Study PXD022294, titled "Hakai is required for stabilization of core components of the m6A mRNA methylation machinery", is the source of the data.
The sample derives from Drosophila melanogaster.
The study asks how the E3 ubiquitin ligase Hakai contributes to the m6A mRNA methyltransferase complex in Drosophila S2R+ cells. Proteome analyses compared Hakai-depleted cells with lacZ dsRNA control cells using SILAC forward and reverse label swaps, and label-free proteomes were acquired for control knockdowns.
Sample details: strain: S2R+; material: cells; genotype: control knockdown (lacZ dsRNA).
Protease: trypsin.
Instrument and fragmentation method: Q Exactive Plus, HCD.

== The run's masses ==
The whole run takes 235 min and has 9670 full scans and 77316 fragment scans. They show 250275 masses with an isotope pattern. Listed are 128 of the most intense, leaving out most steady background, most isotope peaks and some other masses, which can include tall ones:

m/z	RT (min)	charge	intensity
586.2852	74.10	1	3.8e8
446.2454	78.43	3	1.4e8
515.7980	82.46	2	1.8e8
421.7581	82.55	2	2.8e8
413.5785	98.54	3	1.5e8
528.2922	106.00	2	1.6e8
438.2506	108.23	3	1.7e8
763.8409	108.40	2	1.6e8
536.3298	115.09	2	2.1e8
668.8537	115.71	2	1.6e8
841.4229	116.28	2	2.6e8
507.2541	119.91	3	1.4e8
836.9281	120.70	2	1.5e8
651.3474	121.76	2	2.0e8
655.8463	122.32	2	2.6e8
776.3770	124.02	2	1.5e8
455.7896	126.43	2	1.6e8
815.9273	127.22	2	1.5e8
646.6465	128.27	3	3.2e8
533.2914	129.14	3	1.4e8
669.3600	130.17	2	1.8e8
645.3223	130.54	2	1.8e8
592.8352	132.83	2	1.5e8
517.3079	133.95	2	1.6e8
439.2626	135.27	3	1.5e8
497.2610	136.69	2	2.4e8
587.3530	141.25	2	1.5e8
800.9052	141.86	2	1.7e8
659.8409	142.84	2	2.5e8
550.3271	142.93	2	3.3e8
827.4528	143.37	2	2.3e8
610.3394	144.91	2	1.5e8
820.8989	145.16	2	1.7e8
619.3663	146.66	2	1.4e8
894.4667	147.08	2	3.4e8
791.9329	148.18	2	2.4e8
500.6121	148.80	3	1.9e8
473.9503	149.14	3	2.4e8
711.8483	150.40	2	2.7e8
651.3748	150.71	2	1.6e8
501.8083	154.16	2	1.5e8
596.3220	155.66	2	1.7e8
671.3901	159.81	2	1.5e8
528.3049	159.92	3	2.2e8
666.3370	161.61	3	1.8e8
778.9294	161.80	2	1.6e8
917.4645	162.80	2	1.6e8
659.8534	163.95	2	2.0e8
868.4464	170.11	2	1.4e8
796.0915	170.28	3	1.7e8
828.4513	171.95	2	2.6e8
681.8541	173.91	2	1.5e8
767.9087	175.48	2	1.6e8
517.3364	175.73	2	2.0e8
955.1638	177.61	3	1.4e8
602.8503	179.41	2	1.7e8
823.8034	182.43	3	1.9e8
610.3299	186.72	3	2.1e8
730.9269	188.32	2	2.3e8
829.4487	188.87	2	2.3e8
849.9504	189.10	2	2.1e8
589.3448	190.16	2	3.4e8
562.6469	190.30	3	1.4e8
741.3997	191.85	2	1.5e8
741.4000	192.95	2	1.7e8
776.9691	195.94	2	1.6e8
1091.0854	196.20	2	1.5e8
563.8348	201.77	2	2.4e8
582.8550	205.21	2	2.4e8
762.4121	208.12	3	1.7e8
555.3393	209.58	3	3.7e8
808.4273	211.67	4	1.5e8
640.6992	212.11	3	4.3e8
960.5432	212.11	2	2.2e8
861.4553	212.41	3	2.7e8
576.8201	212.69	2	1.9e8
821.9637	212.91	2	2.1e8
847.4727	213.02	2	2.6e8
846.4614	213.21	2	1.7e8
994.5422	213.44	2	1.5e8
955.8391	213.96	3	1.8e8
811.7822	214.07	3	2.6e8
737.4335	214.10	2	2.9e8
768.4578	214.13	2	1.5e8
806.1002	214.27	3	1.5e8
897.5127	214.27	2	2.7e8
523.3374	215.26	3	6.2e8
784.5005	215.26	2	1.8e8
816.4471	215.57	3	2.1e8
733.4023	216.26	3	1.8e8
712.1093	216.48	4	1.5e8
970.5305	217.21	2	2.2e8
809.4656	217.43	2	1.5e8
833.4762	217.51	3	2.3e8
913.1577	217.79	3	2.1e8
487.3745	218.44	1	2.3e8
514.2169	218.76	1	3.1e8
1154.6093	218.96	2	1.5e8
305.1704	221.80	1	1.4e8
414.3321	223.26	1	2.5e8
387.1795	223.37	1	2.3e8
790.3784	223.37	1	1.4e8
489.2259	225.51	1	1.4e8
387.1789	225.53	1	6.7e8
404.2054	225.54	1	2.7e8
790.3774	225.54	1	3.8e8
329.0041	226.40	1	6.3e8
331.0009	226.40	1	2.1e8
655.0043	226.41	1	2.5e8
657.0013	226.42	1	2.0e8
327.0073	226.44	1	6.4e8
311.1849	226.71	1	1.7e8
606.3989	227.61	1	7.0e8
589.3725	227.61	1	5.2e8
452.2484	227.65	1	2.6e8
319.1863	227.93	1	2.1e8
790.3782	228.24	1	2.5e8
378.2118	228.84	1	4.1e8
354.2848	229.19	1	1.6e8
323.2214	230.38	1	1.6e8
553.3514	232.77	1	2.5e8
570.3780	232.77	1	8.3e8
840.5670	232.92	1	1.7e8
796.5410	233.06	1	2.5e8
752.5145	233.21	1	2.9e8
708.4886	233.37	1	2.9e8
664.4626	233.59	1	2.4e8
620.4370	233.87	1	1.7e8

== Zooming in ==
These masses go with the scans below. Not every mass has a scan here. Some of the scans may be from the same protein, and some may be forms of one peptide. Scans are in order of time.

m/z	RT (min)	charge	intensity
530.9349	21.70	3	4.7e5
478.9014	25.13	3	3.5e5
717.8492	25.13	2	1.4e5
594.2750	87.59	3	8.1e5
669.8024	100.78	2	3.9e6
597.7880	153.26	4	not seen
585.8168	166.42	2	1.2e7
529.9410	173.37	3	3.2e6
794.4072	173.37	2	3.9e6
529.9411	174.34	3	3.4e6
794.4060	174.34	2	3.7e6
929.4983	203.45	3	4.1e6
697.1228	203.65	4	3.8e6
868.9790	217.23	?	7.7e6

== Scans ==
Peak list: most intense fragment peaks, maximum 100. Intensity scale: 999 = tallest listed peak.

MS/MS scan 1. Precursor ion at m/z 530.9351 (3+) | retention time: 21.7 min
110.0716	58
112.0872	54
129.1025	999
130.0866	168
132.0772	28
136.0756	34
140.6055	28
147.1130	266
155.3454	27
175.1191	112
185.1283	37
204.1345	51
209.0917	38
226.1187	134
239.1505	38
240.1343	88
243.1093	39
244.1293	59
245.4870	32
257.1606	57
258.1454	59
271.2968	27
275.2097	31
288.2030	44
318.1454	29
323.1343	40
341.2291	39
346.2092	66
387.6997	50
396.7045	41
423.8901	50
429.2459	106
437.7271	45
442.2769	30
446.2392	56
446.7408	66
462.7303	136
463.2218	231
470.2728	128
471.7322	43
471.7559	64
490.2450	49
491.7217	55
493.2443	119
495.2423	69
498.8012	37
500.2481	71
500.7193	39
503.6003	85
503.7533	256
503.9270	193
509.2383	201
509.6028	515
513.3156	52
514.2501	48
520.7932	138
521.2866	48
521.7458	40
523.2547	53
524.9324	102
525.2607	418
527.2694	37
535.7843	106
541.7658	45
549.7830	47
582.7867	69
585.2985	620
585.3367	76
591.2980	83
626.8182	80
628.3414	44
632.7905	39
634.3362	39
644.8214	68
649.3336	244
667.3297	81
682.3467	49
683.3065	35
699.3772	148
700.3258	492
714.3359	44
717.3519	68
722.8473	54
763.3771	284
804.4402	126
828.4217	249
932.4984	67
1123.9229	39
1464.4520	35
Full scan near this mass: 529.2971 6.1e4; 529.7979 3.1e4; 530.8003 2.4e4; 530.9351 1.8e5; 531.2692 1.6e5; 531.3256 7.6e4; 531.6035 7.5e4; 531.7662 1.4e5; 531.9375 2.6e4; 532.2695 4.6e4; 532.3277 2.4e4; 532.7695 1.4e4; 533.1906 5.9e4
Fragment annotation: 147.1130 [y1+ +K]; 346.2092 [y3+ +AQ]; 493.2443 [y4+ +M(ox)]; 649.3336 [y6+ +GV]; 763.3771 [y7+ +N]; 446.2392 [y8++ +K]; 503.7533 [y9++ +D]; 341.2291 [b3+ +RLA]; 470.2728 [b4+ +E]; 585.2985 [b5+ +D]; 700.3258 [b6+ +D]; 828.4217 [b7+ +K]; 471.7322 [b8++ +N]; 500.2481 [b9++ +G]; 549.7830 [b10++ +V]; 722.8473 [b13++ +M(ox)AQ]; 129.1025 [y1-H2O+]; 130.0866 [y1-NH3+]; 257.1606 [y2-H2O+]; 258.1454 [y2-NH3+]; 429.2459 [y4-CH4SO+]; 585.3367 [y6-CH4SO+]; 699.3772 [y7-CH4SO+]; 437.7271 [y8-NH3++]; 471.7559 [y9-CH4SO++]; 495.2423 [y9-NH3++]; 683.3065 [b6-NH3+]; 462.7303 [b8-H2O++]; 463.2218 [b8-NH3++]; 714.3359 [b13-NH3++]; 442.2769 [a4+]; 509.6028 [precursor-CH4SO+++]; 524.9324 [precursor-H2O+++]; 525.2607 [precursor-NH3+++]; 185.1283 [int(LA)]; 244.1293 [int(DK)]; 112.0872 [R-NH3 immonium]
Best match: RLAEDDKNGVM(ox)AQK (very strong)

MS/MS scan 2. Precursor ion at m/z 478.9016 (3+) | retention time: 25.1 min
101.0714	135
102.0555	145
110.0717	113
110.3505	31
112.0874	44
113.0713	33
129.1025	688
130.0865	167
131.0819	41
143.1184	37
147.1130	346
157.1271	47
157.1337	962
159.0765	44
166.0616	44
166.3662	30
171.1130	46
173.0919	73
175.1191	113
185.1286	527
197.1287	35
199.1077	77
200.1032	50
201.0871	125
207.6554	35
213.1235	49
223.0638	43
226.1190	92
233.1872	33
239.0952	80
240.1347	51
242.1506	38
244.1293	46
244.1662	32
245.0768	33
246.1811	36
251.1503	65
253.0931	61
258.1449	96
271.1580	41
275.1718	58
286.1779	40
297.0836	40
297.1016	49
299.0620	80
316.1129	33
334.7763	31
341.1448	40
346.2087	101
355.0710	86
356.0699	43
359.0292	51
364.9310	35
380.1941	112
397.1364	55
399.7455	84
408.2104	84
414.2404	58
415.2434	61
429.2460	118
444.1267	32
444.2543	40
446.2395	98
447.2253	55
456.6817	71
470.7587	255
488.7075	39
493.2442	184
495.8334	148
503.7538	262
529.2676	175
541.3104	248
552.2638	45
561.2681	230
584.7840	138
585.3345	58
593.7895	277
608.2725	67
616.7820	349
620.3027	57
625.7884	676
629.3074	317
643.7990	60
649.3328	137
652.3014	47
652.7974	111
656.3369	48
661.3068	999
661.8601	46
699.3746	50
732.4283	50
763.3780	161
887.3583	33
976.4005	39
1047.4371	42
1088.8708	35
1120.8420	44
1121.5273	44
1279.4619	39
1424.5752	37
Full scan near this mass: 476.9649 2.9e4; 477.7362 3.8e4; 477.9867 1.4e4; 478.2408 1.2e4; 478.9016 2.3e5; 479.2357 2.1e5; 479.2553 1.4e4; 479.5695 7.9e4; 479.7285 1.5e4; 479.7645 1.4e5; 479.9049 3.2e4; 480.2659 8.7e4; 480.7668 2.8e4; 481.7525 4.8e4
Relative to scan 1, the neutral mass is about 156.10 Da lighter. The peaks in common include scan 1's y1+, y3+, y4+, y6+, y7+, y8++ and y9++. Moved by the same mass: that scan's b3+ to 185.1286 (b2+ here).
Fragment annotation: 147.1130 [y1+ +K]; 275.1718 [y2+ +Q]; 346.2087 [y3+ +A]; 493.2442 [y4+ +M(ox)]; 649.3328 [y6+ +GV]; 763.3780 [y7+ +N]; 446.2395 [y8++ +K]; 503.7538 [y9++ +D]; 1121.5273 [y10+ +D]; 561.2681 [y10++]; 625.7884 [y11++ +E]; 661.3068 [y12++ +A]; 185.1286 [b2+ +LA]; 129.1025 [y1-H2O+]; 130.0865 [y1-NH3+]; 258.1449 [y2-NH3+]; 429.2460 [y4-CH4SO+]; 585.3345 [y6-CH4SO+]; 699.3746 [y7-CH4SO+]; 414.2404 [y8-CH4SO++]; 529.2676 [y10-CH4SO++]; 552.2638 [y10-H2O++]; 593.7895 [y11-CH4SO++]; 616.7820 [y11-H2O++]; 629.3074 [y12-CH4SO++]; 652.3014 [y12-H2O++]; 652.7974 [y12-NH3++]; 157.1337 [a2+]; 286.1779 [a3+]; 173.0919 [int(AE-CO)]; 200.1032 [int(AQ)]; 201.0871 [int(AE)]; 244.1293 [int(DK)]; 245.0768 [int(ED)]; 316.1129 [int(AED)]; 101.0714 [Q immonium]; 102.0555 [E immonium]
Best match: LAEDDKNGVM(ox)AQK (very strong)

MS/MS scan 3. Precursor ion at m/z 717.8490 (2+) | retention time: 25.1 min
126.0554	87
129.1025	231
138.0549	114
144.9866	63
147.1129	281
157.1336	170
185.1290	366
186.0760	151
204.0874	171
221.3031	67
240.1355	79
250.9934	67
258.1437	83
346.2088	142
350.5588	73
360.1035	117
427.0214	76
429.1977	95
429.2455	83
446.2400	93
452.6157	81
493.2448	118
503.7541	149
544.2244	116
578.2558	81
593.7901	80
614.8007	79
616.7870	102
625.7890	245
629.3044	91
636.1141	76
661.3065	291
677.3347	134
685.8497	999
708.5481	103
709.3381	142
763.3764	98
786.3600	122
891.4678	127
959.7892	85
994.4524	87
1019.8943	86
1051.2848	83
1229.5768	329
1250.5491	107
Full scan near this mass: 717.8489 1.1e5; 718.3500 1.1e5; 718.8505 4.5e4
The same neutral mass as scan 2, in a different charge state and at about the same time. The peaks in common include that scan's y1+, y3+, y4+, y7+, y8++, y9++, y11++ and y12++.
Fragment annotation: 147.1129 [y1+ +K]; 346.2088 [y3+ +AQ]; 493.2448 [y4+ +M(ox)]; 763.3764 [y7+ +NGV]; 891.4678 [y8+ +K]; 446.2400 [y8++]; 503.7541 [y9++ +D]; 625.7890 [y11++ +ED]; 661.3065 [y12++ +A]; 185.1290 [b2+ +LA]; 429.1977 [b4+ +ED]; 544.2244 [b5+ +D]; 786.3600 [b7+ +KN]; 129.1025 [y1-H2O+]; 258.1437 [y2-NH3+]; 429.2455 [y4-CH4SO+]; 593.7901 [y11-CH4SO++]; 616.7870 [y11-H2O++]; 629.3044 [y12-CH4SO++]; 157.1336 [a2+]; 685.8497 [precursor-CH4SO++]; 709.3381 [precursor-NH3++]; 360.1035 [int(EDD)]
Best match: LAEDDKNGVM(ox)AQK (very strong)

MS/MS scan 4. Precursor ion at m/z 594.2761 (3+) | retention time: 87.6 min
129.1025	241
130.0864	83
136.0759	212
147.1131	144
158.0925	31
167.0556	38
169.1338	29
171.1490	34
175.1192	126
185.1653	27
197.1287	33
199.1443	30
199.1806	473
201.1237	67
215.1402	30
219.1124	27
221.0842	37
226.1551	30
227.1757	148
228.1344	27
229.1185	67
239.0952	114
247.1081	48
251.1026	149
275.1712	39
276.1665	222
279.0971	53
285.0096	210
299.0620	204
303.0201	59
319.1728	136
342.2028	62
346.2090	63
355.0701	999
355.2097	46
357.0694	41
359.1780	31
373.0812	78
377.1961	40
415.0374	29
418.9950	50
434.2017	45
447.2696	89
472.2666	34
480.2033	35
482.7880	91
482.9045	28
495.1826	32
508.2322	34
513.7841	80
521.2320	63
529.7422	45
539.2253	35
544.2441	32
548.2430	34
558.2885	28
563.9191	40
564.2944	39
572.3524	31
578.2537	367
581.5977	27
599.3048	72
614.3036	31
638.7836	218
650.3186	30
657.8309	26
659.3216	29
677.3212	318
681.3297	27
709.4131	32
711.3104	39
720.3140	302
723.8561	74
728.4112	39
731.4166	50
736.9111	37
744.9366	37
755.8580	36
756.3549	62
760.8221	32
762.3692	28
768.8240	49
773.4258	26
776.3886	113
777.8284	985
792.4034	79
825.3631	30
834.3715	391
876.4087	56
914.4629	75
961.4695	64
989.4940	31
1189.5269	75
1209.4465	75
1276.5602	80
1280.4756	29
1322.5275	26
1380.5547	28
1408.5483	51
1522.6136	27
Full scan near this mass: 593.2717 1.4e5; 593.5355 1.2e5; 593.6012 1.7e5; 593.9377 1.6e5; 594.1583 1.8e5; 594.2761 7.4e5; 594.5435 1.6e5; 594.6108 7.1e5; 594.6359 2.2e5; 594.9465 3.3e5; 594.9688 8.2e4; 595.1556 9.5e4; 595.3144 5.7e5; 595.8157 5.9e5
Fragment annotation: 147.1131 [y1+ +K]; 275.1712 [y2+ +Q]; 346.2090 [y3+ +A]; 961.4695 [y8+]; 1189.5269 [y9+ +C(nem)]; 1276.5602 [y10+ +S]; 638.7836 [y10++]; 720.3140 [y11++ +Y]; 777.8284 [y12++ +D]; 834.3715 [y13++ +L]; 227.1757 [b2+ +IL]; 342.2028 [b3+ +D]; 129.1025 [y1-H2O+]; 130.0864 [y1-NH3+]; 711.3104 [y11-H2O++]; 768.8240 [y12-H2O++]; 825.3631 [y13-H2O++]; 199.1806 [a2+]; 136.0759 [Y immonium]
Best match: ILDYSC(nem)SQERDAQK (very strong)

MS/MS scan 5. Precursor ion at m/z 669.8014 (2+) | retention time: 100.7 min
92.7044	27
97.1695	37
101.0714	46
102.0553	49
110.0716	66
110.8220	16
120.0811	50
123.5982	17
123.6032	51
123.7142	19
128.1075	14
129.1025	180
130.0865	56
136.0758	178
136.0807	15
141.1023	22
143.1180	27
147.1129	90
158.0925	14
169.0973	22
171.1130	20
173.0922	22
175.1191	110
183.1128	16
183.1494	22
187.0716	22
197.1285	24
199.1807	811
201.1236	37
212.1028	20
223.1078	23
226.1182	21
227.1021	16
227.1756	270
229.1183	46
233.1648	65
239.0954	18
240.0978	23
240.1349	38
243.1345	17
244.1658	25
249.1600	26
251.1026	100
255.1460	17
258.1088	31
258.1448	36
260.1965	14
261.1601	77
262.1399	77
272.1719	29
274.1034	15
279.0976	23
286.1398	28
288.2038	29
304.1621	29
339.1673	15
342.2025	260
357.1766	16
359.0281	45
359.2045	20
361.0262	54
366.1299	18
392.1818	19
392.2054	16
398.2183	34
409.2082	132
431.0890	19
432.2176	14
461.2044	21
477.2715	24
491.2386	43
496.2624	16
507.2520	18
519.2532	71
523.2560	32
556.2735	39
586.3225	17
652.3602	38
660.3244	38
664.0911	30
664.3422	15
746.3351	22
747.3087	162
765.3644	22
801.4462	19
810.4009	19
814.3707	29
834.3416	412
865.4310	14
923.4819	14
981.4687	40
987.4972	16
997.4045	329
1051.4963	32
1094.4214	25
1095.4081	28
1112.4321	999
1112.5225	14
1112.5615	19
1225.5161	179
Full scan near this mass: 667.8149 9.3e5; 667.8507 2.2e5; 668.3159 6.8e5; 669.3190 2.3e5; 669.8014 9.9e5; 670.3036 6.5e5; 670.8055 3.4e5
Compared with scan 4, the neutral mass is about 442.22 Da lighter. Recurring here: scan 4's b2+ and b3+. Moved by the same mass: scan 4's y8+ to 519.2532 (y4+ here), y9+ to 747.3087 (y5+ here), y10+ to 834.3416 (y6+ here).
Fragment annotation: 175.1191 [y1+ +R]; 304.1621 [y2+ +E]; 432.2176 [y3+ +Q]; 519.2532 [y4+ +S]; 747.3087 [y5+ +C(nem)]; 834.3416 [y6+ +S]; 997.4045 [y7+ +Y]; 1112.4321 [y8+ +D]; 1225.5161 [y9+ +L]; 227.1756 [b2+ +IL]; 342.2025 [b3+ +D]; 158.0925 [y1-NH3+]; 1094.4214 [y8-H2O+]; 1095.4081 [y8-NH3+]; 199.1807 [a2+]; 201.1236 [int(LD-CO)]; 223.1078 [int(YS-CO)]; 229.1183 [int(LD)]; 240.0978 [int(QE-H2O)]; 251.1026 [int(YS)]; 258.1088 [int(QE)]; 279.0976 [int(DY)]; 366.1299 [int(DYS)]; 392.1818 [int(LDY)]; 101.0714 [Q immonium]; 102.0553 [E immonium]; 136.0758 [Y immonium]
Best match: ILDYSC(nem)SQER (very strong)

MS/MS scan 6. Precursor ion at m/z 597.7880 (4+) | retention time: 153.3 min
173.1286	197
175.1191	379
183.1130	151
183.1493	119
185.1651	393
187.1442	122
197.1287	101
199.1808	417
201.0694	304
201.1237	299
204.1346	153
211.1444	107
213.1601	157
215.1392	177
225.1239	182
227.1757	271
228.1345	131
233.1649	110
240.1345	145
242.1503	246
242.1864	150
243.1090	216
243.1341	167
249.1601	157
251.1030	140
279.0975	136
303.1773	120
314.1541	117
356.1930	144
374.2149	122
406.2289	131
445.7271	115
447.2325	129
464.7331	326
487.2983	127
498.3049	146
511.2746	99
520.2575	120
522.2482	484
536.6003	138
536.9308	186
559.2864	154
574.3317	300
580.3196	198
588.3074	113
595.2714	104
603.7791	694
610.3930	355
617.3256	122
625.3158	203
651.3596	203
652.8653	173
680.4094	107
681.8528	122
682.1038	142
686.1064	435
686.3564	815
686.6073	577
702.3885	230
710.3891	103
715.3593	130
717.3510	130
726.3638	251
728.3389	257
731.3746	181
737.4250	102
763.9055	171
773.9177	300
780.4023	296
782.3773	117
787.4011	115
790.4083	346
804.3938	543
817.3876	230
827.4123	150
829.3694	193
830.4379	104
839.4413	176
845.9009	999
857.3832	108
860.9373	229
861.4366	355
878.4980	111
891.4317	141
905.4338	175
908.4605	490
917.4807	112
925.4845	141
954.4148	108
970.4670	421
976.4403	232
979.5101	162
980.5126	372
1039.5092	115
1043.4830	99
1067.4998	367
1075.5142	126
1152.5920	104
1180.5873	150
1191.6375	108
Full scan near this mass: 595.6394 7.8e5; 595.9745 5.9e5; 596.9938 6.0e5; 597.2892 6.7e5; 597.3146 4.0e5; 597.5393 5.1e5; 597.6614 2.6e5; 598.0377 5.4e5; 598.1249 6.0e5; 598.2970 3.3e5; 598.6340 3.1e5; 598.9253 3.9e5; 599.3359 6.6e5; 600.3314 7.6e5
Fragment annotation: 175.1191 [y1+ +R]; 303.1773 [y2+ +Q]; 374.2149 [y3+ +A]; 511.2746 [y4+ +H]; 625.3158 [y5+ +N]; 726.3638 [y6+ +T]; 827.4123 [y7+ +T]; 464.7331 [y8++ +T]; 1043.4830 [y9+ +D]; 522.2482 [y9++]; 603.7791 [y10++ +Y]; 227.1757 [b2+ +LI]; 498.3049 [b4+ +RD]; 839.4413 [b6+ +IC(nem)]; 1067.4998 [b7+ +C(nem)]; 1180.5873 [b8+ +L]; 595.2714 [y10-NH3++]; 199.1808 [a2+]; 1039.5092 [a7+]; 1152.5920 [a8+]
Best match: LIRDIC(nem)C(nem)LYDTTTNHAQR as its M+2 isotope (very strong)

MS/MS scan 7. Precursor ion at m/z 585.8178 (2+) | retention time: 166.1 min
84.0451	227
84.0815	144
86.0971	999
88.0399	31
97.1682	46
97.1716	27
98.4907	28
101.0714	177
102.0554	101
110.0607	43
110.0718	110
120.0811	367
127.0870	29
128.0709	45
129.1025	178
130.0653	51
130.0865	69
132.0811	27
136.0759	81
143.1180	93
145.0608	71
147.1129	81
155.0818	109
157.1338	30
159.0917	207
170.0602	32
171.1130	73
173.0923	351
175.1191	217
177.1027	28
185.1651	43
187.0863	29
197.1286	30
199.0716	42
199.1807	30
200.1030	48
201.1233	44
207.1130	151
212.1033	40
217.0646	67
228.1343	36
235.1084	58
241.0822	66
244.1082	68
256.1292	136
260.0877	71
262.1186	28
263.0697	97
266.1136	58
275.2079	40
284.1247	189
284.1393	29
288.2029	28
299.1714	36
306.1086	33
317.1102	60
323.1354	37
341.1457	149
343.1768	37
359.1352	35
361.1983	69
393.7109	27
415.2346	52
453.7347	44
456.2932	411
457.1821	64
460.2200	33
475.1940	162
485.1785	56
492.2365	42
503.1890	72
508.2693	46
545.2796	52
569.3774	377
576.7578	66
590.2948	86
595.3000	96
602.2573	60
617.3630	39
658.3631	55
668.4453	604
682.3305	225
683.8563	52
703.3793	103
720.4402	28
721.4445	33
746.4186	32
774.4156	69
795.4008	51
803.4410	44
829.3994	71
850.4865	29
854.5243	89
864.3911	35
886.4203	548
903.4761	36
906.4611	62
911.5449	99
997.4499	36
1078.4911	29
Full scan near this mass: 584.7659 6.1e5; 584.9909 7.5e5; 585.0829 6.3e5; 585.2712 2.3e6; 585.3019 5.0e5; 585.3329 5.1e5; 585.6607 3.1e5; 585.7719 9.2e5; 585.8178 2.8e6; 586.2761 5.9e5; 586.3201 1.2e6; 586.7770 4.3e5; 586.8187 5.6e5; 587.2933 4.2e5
Fragment annotation: 175.1191 [y1+ +R]; 288.2029 [y2+ +L]; 456.2932 [y4+ +PA]; 569.3774 [y5+ +L]; 668.4453 [y6+ +V]; 854.5243 [y7+ +W]; 911.5449 [y8+ +G]; 145.0608 [b2+ +SG]; 260.0877 [b3+ +D]; 317.1102 [b4+ +G]; 503.1890 [b5+ +W]; 602.2573 [b6+ +V]; 485.1785 [b5-H2O+]; 475.1940 [a5+]; 343.1768 [int(GWV)]; 359.1352 [int(DGW)]; 86.0971 [L/I immonium]; 88.0399 [D immonium]; 159.0917 [W immonium]
Best match: SGDGWVLPALR (very strong)

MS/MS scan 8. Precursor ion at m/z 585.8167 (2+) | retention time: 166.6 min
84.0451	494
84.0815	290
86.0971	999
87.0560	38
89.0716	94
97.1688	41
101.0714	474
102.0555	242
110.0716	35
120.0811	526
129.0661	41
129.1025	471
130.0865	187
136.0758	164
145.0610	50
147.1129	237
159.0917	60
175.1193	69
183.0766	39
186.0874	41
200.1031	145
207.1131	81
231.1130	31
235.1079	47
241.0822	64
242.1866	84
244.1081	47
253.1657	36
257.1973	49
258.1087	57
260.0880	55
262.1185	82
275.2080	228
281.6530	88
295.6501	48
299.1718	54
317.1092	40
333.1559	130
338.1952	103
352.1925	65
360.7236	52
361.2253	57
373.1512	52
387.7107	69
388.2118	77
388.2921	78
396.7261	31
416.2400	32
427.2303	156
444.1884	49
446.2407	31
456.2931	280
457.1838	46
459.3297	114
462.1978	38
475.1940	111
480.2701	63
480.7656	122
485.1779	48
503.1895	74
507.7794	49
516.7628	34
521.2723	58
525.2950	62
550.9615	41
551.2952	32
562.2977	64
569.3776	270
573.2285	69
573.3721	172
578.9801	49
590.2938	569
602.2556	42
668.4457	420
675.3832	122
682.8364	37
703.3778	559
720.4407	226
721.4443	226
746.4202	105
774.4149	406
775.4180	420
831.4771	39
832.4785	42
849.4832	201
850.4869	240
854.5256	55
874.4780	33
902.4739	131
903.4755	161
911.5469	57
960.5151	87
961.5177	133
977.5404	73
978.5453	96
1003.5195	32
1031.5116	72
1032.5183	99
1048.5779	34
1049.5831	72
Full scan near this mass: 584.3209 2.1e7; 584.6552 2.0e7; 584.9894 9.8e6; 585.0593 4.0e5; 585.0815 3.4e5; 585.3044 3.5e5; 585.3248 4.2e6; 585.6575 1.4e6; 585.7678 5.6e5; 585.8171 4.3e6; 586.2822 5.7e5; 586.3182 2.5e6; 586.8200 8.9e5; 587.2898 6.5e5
The same precursor as scan 7 and at about the same time. Recurring here: that scan's b5+, b6+, y1+, y4+, y5+, y6+, y7+ and y8+.
Fragment annotation: 175.1193 [y1+ +R]; 456.2931 [y4+ +PAL]; 569.3776 [y5+ +L]; 668.4457 [y6+ +V]; 854.5256 [y7+ +W]; 911.5469 [y8+ +G]; 145.0610 [b2+ +SG]; 260.0880 [b3+ +D]; 317.1092 [b4+ +G]; 503.1895 [b5+ +W]; 602.2556 [b6+ +V]; 485.1779 [b5-H2O+]; 475.1940 [a5+]; 86.0971 [L/I immonium]; 159.0917 [W immonium]
Best match: SGDGWVLPALR (very strong)

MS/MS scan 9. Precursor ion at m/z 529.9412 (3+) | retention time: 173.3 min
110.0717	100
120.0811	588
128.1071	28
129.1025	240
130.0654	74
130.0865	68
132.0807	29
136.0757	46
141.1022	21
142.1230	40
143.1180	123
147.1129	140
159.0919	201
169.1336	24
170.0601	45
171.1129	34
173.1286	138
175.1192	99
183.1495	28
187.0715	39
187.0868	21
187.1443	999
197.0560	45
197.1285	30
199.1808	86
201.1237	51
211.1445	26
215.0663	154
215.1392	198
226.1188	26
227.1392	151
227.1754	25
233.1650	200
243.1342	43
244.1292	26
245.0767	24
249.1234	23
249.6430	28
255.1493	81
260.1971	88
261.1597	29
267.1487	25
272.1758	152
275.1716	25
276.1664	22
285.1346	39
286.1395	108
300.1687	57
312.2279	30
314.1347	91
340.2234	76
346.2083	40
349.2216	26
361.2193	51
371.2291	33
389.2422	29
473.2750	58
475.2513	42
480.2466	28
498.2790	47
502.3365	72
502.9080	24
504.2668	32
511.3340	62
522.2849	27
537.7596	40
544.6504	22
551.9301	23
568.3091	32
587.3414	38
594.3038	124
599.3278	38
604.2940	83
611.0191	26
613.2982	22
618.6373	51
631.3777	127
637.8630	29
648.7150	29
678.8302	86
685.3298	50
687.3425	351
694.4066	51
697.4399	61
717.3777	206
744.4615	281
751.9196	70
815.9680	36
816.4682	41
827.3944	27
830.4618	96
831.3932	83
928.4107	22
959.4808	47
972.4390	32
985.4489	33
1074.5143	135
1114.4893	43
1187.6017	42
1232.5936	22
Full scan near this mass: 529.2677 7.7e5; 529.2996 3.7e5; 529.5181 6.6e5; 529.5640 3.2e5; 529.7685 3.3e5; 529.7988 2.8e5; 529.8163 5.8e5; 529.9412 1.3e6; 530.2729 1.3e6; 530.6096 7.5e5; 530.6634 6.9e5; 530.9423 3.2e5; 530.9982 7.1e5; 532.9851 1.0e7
Fragment annotation: 147.1129 [y1+ +K]; 260.1971 [y2+ +L]; 389.2422 [y3+ +E]; 504.2668 [y4+ +D]; 831.3932 [y6+ +C(nem)V]; 959.4808 [y7+ +K]; 480.2466 [y7++]; 1074.5143 [y8+ +D]; 537.7596 [y8++]; 1187.6017 [y9+ +L]; 594.3038 [y9++]; 687.3425 [y10++ +W]; 215.1392 [b2+ +TI]; 129.1025 [y1-H2O+]; 130.0865 [y1-NH3+]; 371.2291 [y3-H2O+]; 678.8302 [y10-NH3++]; 197.1285 [b2-H2O+]; 187.1443 [a2+]; 159.0919 [W immonium]
Best match: TIWLDKC(nem)VDELK (very strong)

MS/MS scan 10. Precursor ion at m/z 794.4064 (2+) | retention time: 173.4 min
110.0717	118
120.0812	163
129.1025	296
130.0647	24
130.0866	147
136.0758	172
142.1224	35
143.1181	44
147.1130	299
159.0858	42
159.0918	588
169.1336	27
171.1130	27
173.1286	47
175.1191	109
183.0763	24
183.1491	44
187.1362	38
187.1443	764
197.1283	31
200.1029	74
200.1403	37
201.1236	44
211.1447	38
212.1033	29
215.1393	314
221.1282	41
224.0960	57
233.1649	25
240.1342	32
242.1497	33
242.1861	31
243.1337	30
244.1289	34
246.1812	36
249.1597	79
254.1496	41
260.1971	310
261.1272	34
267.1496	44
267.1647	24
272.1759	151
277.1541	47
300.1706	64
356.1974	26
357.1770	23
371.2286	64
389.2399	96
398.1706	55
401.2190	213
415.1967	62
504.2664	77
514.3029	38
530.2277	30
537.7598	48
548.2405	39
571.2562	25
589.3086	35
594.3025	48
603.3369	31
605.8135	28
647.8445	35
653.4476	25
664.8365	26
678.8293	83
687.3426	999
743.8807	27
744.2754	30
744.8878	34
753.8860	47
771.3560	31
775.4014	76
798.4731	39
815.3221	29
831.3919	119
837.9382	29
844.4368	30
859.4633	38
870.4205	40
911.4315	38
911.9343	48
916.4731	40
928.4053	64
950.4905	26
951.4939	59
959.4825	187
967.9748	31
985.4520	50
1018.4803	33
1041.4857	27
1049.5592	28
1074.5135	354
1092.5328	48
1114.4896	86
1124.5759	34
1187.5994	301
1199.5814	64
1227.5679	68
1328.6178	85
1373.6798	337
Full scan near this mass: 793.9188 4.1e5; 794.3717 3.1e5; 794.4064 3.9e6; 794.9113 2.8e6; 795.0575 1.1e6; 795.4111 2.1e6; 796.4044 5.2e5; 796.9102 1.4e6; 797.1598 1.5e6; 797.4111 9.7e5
Same neutral mass as scan 9, at another charge and at about the same time. The peaks in common include scan 9's y4+, y6+, y7+, y8+, y8++, y9+, y9++ and y10++.
Fragment annotation: 147.1130 [y1+ +K]; 260.1971 [y2+ +L]; 389.2399 [y3+ +E]; 504.2664 [y4+ +D]; 603.3369 [y5+ +V]; 831.3919 [y6+ +C(nem)]; 959.4825 [y7+ +K]; 1074.5135 [y8+ +D]; 537.7598 [y8++]; 1187.5994 [y9+ +L]; 594.3025 [y9++]; 1373.6798 [y10+ +W]; 687.3426 [y10++]; 743.8807 [y11++ +I]; 215.1393 [b2+ +TI]; 401.2190 [b3+ +W]; 514.3029 [b4+ +L]; 1199.5814 [b9+]; 1328.6178 [b10+ +E]; 129.1025 [y1-H2O+]; 130.0866 [y1-NH3+]; 242.1861 [y2-H2O+]; 371.2286 [y3-H2O+]; 678.8293 [y10-NH3++]; 197.1283 [b2-H2O+]; 187.1443 [a2+]; 243.1337 [int(EL)]; 244.1289 [int(DK)]; 272.1759 [int(IW-CO)]; 300.1706 [int(IW)]; 415.1967 [int(WLD)]; 571.2562 [int(DKC(nem)V)]; 159.0918 [W immonium]
Best match: TIWLDKC(nem)VDELK (very strong)

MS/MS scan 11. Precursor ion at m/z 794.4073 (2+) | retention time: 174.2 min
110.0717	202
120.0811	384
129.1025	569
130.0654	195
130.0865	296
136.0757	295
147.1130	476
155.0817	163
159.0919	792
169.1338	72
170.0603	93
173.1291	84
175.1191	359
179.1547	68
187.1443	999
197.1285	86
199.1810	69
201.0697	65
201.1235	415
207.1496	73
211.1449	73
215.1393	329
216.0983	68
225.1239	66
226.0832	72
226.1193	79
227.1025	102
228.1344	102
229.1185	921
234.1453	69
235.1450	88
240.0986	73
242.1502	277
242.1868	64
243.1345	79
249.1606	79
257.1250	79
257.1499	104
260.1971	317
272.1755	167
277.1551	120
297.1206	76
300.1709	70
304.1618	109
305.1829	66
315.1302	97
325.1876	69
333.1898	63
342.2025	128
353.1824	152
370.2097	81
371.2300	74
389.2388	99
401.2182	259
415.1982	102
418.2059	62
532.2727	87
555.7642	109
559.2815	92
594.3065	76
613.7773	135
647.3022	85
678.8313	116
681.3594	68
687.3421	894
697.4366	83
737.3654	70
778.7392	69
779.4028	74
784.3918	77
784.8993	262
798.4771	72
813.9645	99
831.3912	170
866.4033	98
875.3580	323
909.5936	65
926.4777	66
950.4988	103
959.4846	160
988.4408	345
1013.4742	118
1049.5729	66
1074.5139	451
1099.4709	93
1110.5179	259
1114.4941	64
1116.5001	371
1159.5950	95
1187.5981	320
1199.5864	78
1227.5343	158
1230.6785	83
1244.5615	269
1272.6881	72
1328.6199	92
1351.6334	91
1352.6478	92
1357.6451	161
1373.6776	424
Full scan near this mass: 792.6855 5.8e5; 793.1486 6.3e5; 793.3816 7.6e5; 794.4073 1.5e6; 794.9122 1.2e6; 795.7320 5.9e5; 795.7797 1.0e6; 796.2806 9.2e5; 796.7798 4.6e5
The same neutral mass as scan 9, at another charge. Shared peaks include that scan's y2+, y3+, y6+, y7+, y8+, y9+, y9++ and y10++.
Fragment annotation: 147.1130 [y1+ +K]; 260.1971 [y2+ +L]; 389.2388 [y3+ +E]; 831.3912 [y6+ +C(nem)VD]; 959.4846 [y7+ +K]; 1074.5139 [y8+ +D]; 1187.5981 [y9+ +L]; 594.3065 [y9++]; 1373.6776 [y10+ +W]; 687.3421 [y10++]; 215.1393 [b2+ +TI]; 401.2182 [b3+ +W]; 1199.5864 [b9+]; 1328.6199 [b10+ +E]; 129.1025 [y1-H2O+]; 130.0865 [y1-NH3+]; 242.1868 [y2-H2O+]; 371.2300 [y3-H2O+]; 678.8313 [y10-NH3++]; 197.1285 [b2-H2O+]; 370.2097 [b6-H2O++]; 187.1443 [a2+]; 415.1982 [int(WLD)]; 159.0919 [W immonium]
Best match: TIWLDKC(nem)VDELK (very strong)

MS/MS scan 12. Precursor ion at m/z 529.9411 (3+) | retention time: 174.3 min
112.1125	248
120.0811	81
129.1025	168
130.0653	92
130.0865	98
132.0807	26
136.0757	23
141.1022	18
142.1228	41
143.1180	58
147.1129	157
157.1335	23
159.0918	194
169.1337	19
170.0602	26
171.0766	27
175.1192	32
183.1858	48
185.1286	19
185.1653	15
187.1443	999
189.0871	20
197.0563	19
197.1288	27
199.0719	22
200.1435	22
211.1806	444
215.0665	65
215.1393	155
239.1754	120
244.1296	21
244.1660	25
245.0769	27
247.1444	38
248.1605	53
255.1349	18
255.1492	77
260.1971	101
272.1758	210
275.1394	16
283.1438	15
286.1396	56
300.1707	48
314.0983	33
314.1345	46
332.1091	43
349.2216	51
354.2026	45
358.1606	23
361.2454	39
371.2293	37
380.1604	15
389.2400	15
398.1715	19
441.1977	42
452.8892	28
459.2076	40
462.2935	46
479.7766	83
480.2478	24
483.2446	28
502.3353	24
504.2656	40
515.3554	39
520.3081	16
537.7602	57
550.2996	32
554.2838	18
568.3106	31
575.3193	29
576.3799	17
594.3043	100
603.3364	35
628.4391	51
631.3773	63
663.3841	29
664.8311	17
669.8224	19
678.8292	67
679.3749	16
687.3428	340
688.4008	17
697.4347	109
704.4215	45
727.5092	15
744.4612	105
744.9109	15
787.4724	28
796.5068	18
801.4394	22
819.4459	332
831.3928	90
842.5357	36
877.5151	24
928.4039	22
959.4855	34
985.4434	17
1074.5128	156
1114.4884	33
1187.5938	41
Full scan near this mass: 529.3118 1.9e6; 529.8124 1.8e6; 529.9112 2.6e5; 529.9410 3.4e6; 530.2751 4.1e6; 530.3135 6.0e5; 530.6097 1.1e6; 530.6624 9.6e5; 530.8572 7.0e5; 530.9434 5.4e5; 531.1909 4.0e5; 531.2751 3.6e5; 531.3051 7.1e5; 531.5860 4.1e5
The same precursor as scan 9. The peaks in common include scan 9's y6+, y7+, y7++, y8+, y8++, y9+, y9++ and y10++.
Fragment annotation: 147.1129 [y1+ +K]; 260.1971 [y2+ +L]; 389.2400 [y3+ +E]; 504.2656 [y4+ +D]; 603.3364 [y5+ +V]; 831.3928 [y6+ +C(nem)]; 959.4855 [y7+ +K]; 480.2478 [y7++]; 1074.5128 [y8+ +D]; 537.7602 [y8++]; 1187.5938 [y9+ +L]; 594.3043 [y9++]; 687.3428 [y10++ +W]; 215.1393 [b2+ +TI]; 129.1025 [y1-H2O+]; 130.0865 [y1-NH3+]; 371.2293 [y3-H2O+]; 678.8292 [y10-NH3++]; 197.1288 [b2-H2O+]; 187.1443 [a2+]; 244.1296 [int(DK)]; 245.0769 [int(DE)]; 272.1758 [int(IW-CO)]; 300.1707 [int(IW)]; 358.1606 [int(DEL)]; 159.0918 [W immonium]
Best match: TIWLDKC(nem)VDELK (very strong)

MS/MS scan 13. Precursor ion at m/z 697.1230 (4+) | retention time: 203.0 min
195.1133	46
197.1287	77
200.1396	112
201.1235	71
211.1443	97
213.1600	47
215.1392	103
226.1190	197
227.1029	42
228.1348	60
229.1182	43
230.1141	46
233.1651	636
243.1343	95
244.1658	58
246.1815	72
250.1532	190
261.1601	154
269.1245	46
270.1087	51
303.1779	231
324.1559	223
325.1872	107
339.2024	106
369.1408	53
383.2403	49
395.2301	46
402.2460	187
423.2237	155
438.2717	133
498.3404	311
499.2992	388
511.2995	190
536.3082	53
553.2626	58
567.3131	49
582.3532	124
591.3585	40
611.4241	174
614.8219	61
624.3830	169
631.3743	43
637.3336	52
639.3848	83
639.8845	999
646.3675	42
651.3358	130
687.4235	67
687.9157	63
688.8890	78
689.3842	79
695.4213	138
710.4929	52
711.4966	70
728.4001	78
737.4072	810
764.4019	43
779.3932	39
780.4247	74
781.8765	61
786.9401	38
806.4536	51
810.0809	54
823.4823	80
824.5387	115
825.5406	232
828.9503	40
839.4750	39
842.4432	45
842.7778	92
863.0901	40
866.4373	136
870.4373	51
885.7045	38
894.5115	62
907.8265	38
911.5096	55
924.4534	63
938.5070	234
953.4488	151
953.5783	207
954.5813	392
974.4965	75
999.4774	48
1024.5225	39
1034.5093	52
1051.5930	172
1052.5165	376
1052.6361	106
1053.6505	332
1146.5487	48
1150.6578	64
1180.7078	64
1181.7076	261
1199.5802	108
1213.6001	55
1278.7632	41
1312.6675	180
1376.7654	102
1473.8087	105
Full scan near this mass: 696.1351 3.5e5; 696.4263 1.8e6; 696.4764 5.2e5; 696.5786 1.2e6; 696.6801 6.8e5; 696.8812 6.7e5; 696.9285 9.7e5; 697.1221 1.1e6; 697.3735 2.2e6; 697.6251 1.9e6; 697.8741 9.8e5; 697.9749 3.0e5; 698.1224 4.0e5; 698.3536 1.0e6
Fragment annotation: 246.1815 [y2+ +VK]; 383.2403 [y3+ +H]; 511.2995 [y5+ +GA]; 624.3830 [y6+ +L]; 695.4213 [y7+ +A]; 823.4823 [y8+ +Q]; 938.5070 [y9+ +D]; 1051.5930 [y10+ +L]; 1150.6578 [y11+ +V]; 1376.7654 [y13+ +PE]; 1473.8087 [y14+ +P]; 737.4072 [y14++]; 786.9401 [y15++ +V]; 780.4247 [y22+++]; 842.4432 [y23+++ +W]; 261.1601 [b2+ +LF]; 1213.6001 [b10+]; 1312.6675 [b11+ +V]; 806.4536 [y8-NH3+]; 728.4001 [y14-H2O++]; 233.1651 [a2+]; 324.1559 [int(PPE)]; 423.2237 [int(EVPP)]; 536.3082 [int(PPEVL)]; 651.3358 [int(PPEVLD)]; 842.7778 [y23+++ isotope]
Best match: LFWTLAHSQEVPPEVLDQALGAHVK (very strong)

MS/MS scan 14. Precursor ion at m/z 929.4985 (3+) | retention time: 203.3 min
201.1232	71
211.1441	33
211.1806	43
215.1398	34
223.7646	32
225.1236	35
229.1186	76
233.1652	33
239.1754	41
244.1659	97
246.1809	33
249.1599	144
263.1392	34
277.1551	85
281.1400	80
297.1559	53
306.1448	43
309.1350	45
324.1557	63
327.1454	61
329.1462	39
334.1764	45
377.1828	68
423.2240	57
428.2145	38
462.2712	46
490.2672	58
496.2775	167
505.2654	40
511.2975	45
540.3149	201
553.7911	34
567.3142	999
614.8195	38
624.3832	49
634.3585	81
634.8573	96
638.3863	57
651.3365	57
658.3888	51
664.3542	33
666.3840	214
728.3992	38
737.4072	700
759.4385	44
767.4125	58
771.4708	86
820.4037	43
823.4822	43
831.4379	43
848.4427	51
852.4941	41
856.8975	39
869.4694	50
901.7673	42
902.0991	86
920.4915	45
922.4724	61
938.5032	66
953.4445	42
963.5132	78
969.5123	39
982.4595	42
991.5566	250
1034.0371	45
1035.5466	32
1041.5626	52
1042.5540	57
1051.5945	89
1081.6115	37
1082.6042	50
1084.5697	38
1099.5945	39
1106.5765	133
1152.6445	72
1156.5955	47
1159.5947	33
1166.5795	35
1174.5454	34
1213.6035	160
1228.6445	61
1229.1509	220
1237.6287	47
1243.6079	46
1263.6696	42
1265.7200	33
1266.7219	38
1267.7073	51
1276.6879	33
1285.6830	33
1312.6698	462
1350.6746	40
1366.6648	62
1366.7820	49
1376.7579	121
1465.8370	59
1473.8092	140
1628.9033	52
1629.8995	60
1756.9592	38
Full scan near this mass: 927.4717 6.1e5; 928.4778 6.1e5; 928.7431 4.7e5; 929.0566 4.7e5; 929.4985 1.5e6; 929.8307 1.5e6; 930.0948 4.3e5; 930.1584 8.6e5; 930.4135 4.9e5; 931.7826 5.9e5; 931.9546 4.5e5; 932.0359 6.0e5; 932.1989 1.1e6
Fragment annotation: 246.1809 [y2+ +VK]; 511.2975 [y5+ +GAH]; 624.3832 [y6+ +L]; 823.4822 [y8+ +QA]; 938.5032 [y9+ +D]; 1051.5945 [y10+ +L]; 1376.7579 [y13+ +PEV]; 1473.8092 [y14+ +P]; 737.4072 [y14++]; 869.4694 [b7+]; 1084.5697 [b9+ +SQ]; 1213.6035 [b10+ +E]; 1312.6698 [b11+ +V]; 920.4915 [y9-H2O+]; 567.3142 [y11-NH3++]; 728.3992 [y14-H2O++]; 233.1652 [a2+]; 306.1448 [int(PPE-H2O)]; 324.1557 [int(PPE)]; 423.2240 [int(EVPP)]; 428.2145 [int(LDQA)]; 651.3365 [int(PPEVLD)]
Best match: LFWTLAHSQEVPPEVLDQALGAHVK as its M+1 isotope (very strong)

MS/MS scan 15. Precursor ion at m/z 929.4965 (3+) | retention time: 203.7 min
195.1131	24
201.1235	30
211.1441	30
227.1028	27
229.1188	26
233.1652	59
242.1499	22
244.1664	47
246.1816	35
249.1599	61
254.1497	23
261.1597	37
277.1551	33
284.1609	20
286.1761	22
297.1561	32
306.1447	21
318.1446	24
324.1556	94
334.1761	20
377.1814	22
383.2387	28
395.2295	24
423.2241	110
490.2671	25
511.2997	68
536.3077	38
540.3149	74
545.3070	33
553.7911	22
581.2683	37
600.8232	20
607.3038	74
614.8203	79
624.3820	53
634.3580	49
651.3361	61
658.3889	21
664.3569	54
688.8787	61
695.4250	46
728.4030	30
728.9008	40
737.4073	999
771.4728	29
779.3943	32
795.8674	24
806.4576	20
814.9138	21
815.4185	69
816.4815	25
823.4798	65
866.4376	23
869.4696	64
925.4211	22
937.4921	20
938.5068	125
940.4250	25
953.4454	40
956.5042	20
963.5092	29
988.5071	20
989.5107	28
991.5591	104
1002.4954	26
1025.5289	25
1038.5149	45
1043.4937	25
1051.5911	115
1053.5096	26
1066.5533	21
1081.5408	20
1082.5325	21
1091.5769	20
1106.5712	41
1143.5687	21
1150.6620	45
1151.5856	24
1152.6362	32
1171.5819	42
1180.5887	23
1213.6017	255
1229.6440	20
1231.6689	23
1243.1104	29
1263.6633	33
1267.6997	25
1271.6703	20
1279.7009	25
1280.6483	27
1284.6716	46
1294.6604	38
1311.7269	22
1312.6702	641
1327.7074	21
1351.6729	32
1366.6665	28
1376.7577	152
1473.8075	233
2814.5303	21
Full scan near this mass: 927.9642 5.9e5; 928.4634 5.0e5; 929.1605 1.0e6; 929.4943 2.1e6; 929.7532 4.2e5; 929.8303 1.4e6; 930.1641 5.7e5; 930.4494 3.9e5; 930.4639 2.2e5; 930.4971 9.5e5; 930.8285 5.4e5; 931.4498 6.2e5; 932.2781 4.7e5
Fragment annotation: 246.1816 [y2+ +VK]; 383.2387 [y3+ +H]; 511.2997 [y5+ +GA]; 624.3820 [y6+ +L]; 695.4250 [y7+ +A]; 823.4798 [y8+ +Q]; 938.5068 [y9+ +D]; 1051.5911 [y10+ +L]; 1150.6620 [y11+ +V]; 1279.7009 [y12+ +E]; 1376.7577 [y13+ +P]; 688.8787 [y13++]; 1473.8075 [y14+ +P]; 737.4073 [y14++]; 261.1597 [b2+ +LF]; 869.4696 [b7+]; 956.5042 [b8+ +S]; 1213.6017 [b10+ +QE]; 607.3038 [b10++]; 1312.6702 [b11+ +V]; 806.4576 [y8-NH3+]; 728.4030 [y14-H2O++]; 728.9008 [y14-NH3++]; 1066.5533 [b9-H2O+]; 1294.6604 [b11-H2O+]; 233.1652 [a2+]; 1284.6716 [a11+]; 195.1131 [int(PP)]; 201.1235 [int(EV-CO)]; 227.1028 [int(PE)]; 229.1188 [int(EV)]; 242.1499 [int(ALG)]; 286.1761 [int(TLA)]; 306.1447 [int(PPE-H2O)]; 324.1556 [int(PPE)]; 423.2241 [int(EVPP)]; 536.3077 [int(PPEVL)]; 651.3361 [int(PPEVLD)]
Best match: LFWTLAHSQEVPPEVLDQALGAHVK as its M+1 isotope (very strong)

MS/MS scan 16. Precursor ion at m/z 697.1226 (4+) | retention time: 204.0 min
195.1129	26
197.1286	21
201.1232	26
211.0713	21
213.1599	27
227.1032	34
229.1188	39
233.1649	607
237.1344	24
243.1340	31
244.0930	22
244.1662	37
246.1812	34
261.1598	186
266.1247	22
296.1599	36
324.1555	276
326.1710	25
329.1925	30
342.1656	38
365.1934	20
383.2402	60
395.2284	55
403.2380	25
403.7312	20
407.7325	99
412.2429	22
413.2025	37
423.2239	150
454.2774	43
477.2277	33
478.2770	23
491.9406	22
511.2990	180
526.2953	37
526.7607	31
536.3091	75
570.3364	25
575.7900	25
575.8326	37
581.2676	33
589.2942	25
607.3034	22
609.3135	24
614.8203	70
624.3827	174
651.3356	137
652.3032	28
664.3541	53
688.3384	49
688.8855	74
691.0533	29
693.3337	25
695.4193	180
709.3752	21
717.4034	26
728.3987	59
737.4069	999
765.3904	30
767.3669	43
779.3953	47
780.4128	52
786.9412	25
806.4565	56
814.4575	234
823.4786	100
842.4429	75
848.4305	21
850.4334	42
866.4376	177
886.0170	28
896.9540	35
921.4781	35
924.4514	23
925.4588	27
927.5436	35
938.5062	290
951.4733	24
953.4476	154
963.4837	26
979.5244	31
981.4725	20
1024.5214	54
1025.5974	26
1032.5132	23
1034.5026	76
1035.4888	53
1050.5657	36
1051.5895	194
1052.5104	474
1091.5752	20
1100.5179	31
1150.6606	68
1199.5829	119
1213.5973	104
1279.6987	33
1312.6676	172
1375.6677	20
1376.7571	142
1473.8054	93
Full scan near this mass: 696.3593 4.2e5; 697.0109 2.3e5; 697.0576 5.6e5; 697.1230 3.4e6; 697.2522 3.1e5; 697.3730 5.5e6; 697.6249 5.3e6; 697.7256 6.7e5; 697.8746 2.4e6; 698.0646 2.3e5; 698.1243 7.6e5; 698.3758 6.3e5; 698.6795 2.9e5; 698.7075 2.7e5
Same precursor as scan 13. The peaks in common include scan 13's y10+, y11+, y13+, y14+, y14++, y15++, y22+++ and y23+++.
Fragment annotation: 246.1812 [y2+ +VK]; 383.2402 [y3+ +H]; 454.2774 [y4+ +A]; 511.2990 [y5+ +G]; 624.3827 [y6+ +L]; 695.4193 [y7+ +A]; 823.4786 [y8+ +Q]; 412.2429 [y8++]; 938.5062 [y9+ +D]; 1051.5895 [y10+ +L]; 526.2953 [y10++]; 1150.6606 [y11+ +V]; 575.8326 [y11++]; 1279.6987 [y12+ +E]; 1376.7571 [y13+ +P]; 688.8855 [y13++]; 1473.8054 [y14+ +P]; 737.4069 [y14++]; 491.9406 [y14+++]; 786.9412 [y15++ +V]; 780.4128 [y22+++]; 842.4429 [y23+++ +W]; 261.1598 [b2+ +LF]; 1213.5973 [b10+]; 607.3034 [b10++]; 1312.6676 [b11+ +V]; 806.4565 [y8-NH3+]; 403.7312 [y8-NH3++]; 921.4781 [y9-NH3+]; 728.3987 [y14-H2O++]; 233.1649 [a2+]; 195.1129 [int(PP)]; 197.1286 [int(VP)]; 201.1232 [int(EV-CO)]; 213.1599 [int(VL)]; 227.1032 [int(PE)]; 229.1188 [int(EV)]; 237.1344 [int(HV)]; 244.0930 [int(DQ)]; 266.1247 [int(GAH)]; 324.1555 [int(PPE)]; 326.1710 [int(EVP)]; 365.1934 [int(GAHV)]; 423.2239 [int(EVPP)]; 536.3091 [int(PPEVL)]; 651.3356 [int(PPEVLD)]
Best match: LFWTLAHSQEVPPEVLDQALGAHVK (very strong)

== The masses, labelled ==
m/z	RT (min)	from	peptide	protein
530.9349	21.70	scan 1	RLAEDDKNGVM(ox)AQK	faf
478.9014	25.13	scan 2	LAEDDKNGVM(ox)AQK	faf
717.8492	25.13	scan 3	LAEDDKNGVM(ox)AQK	faf
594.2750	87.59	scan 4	ILDYSC(nem)SQERDAQK	faf
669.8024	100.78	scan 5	ILDYSC(nem)SQER	faf
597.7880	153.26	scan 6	LIRDIC(nem)C(nem)LYDTTTNHAQR as its M+2 isotope	faf
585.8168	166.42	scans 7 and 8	SGDGWVLPALR	faf
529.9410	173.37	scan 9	TIWLDKC(nem)VDELK	faf
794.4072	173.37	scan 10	TIWLDKC(nem)VDELK	faf
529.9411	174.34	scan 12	TIWLDKC(nem)VDELK	faf
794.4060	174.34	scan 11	TIWLDKC(nem)VDELK	faf
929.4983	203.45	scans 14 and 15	LFWTLAHSQEVPPEVLDQALGAHVK as its M+1 isotope	faf
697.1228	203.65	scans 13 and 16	LFWTLAHSQEVPPEVLDQALGAHVK	faf
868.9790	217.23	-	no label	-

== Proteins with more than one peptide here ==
- Scans 1, 2, 3, 4, 5, 6, 7, 8, 9, 10, 11, 12, 13, 14, 15 and 16: 8 peptides of Probable ubiquitin carboxyl-terminal hydrolase FAF (faf, P55824). These scans cover residues 572-585 and 589-668 of its 2778 residues.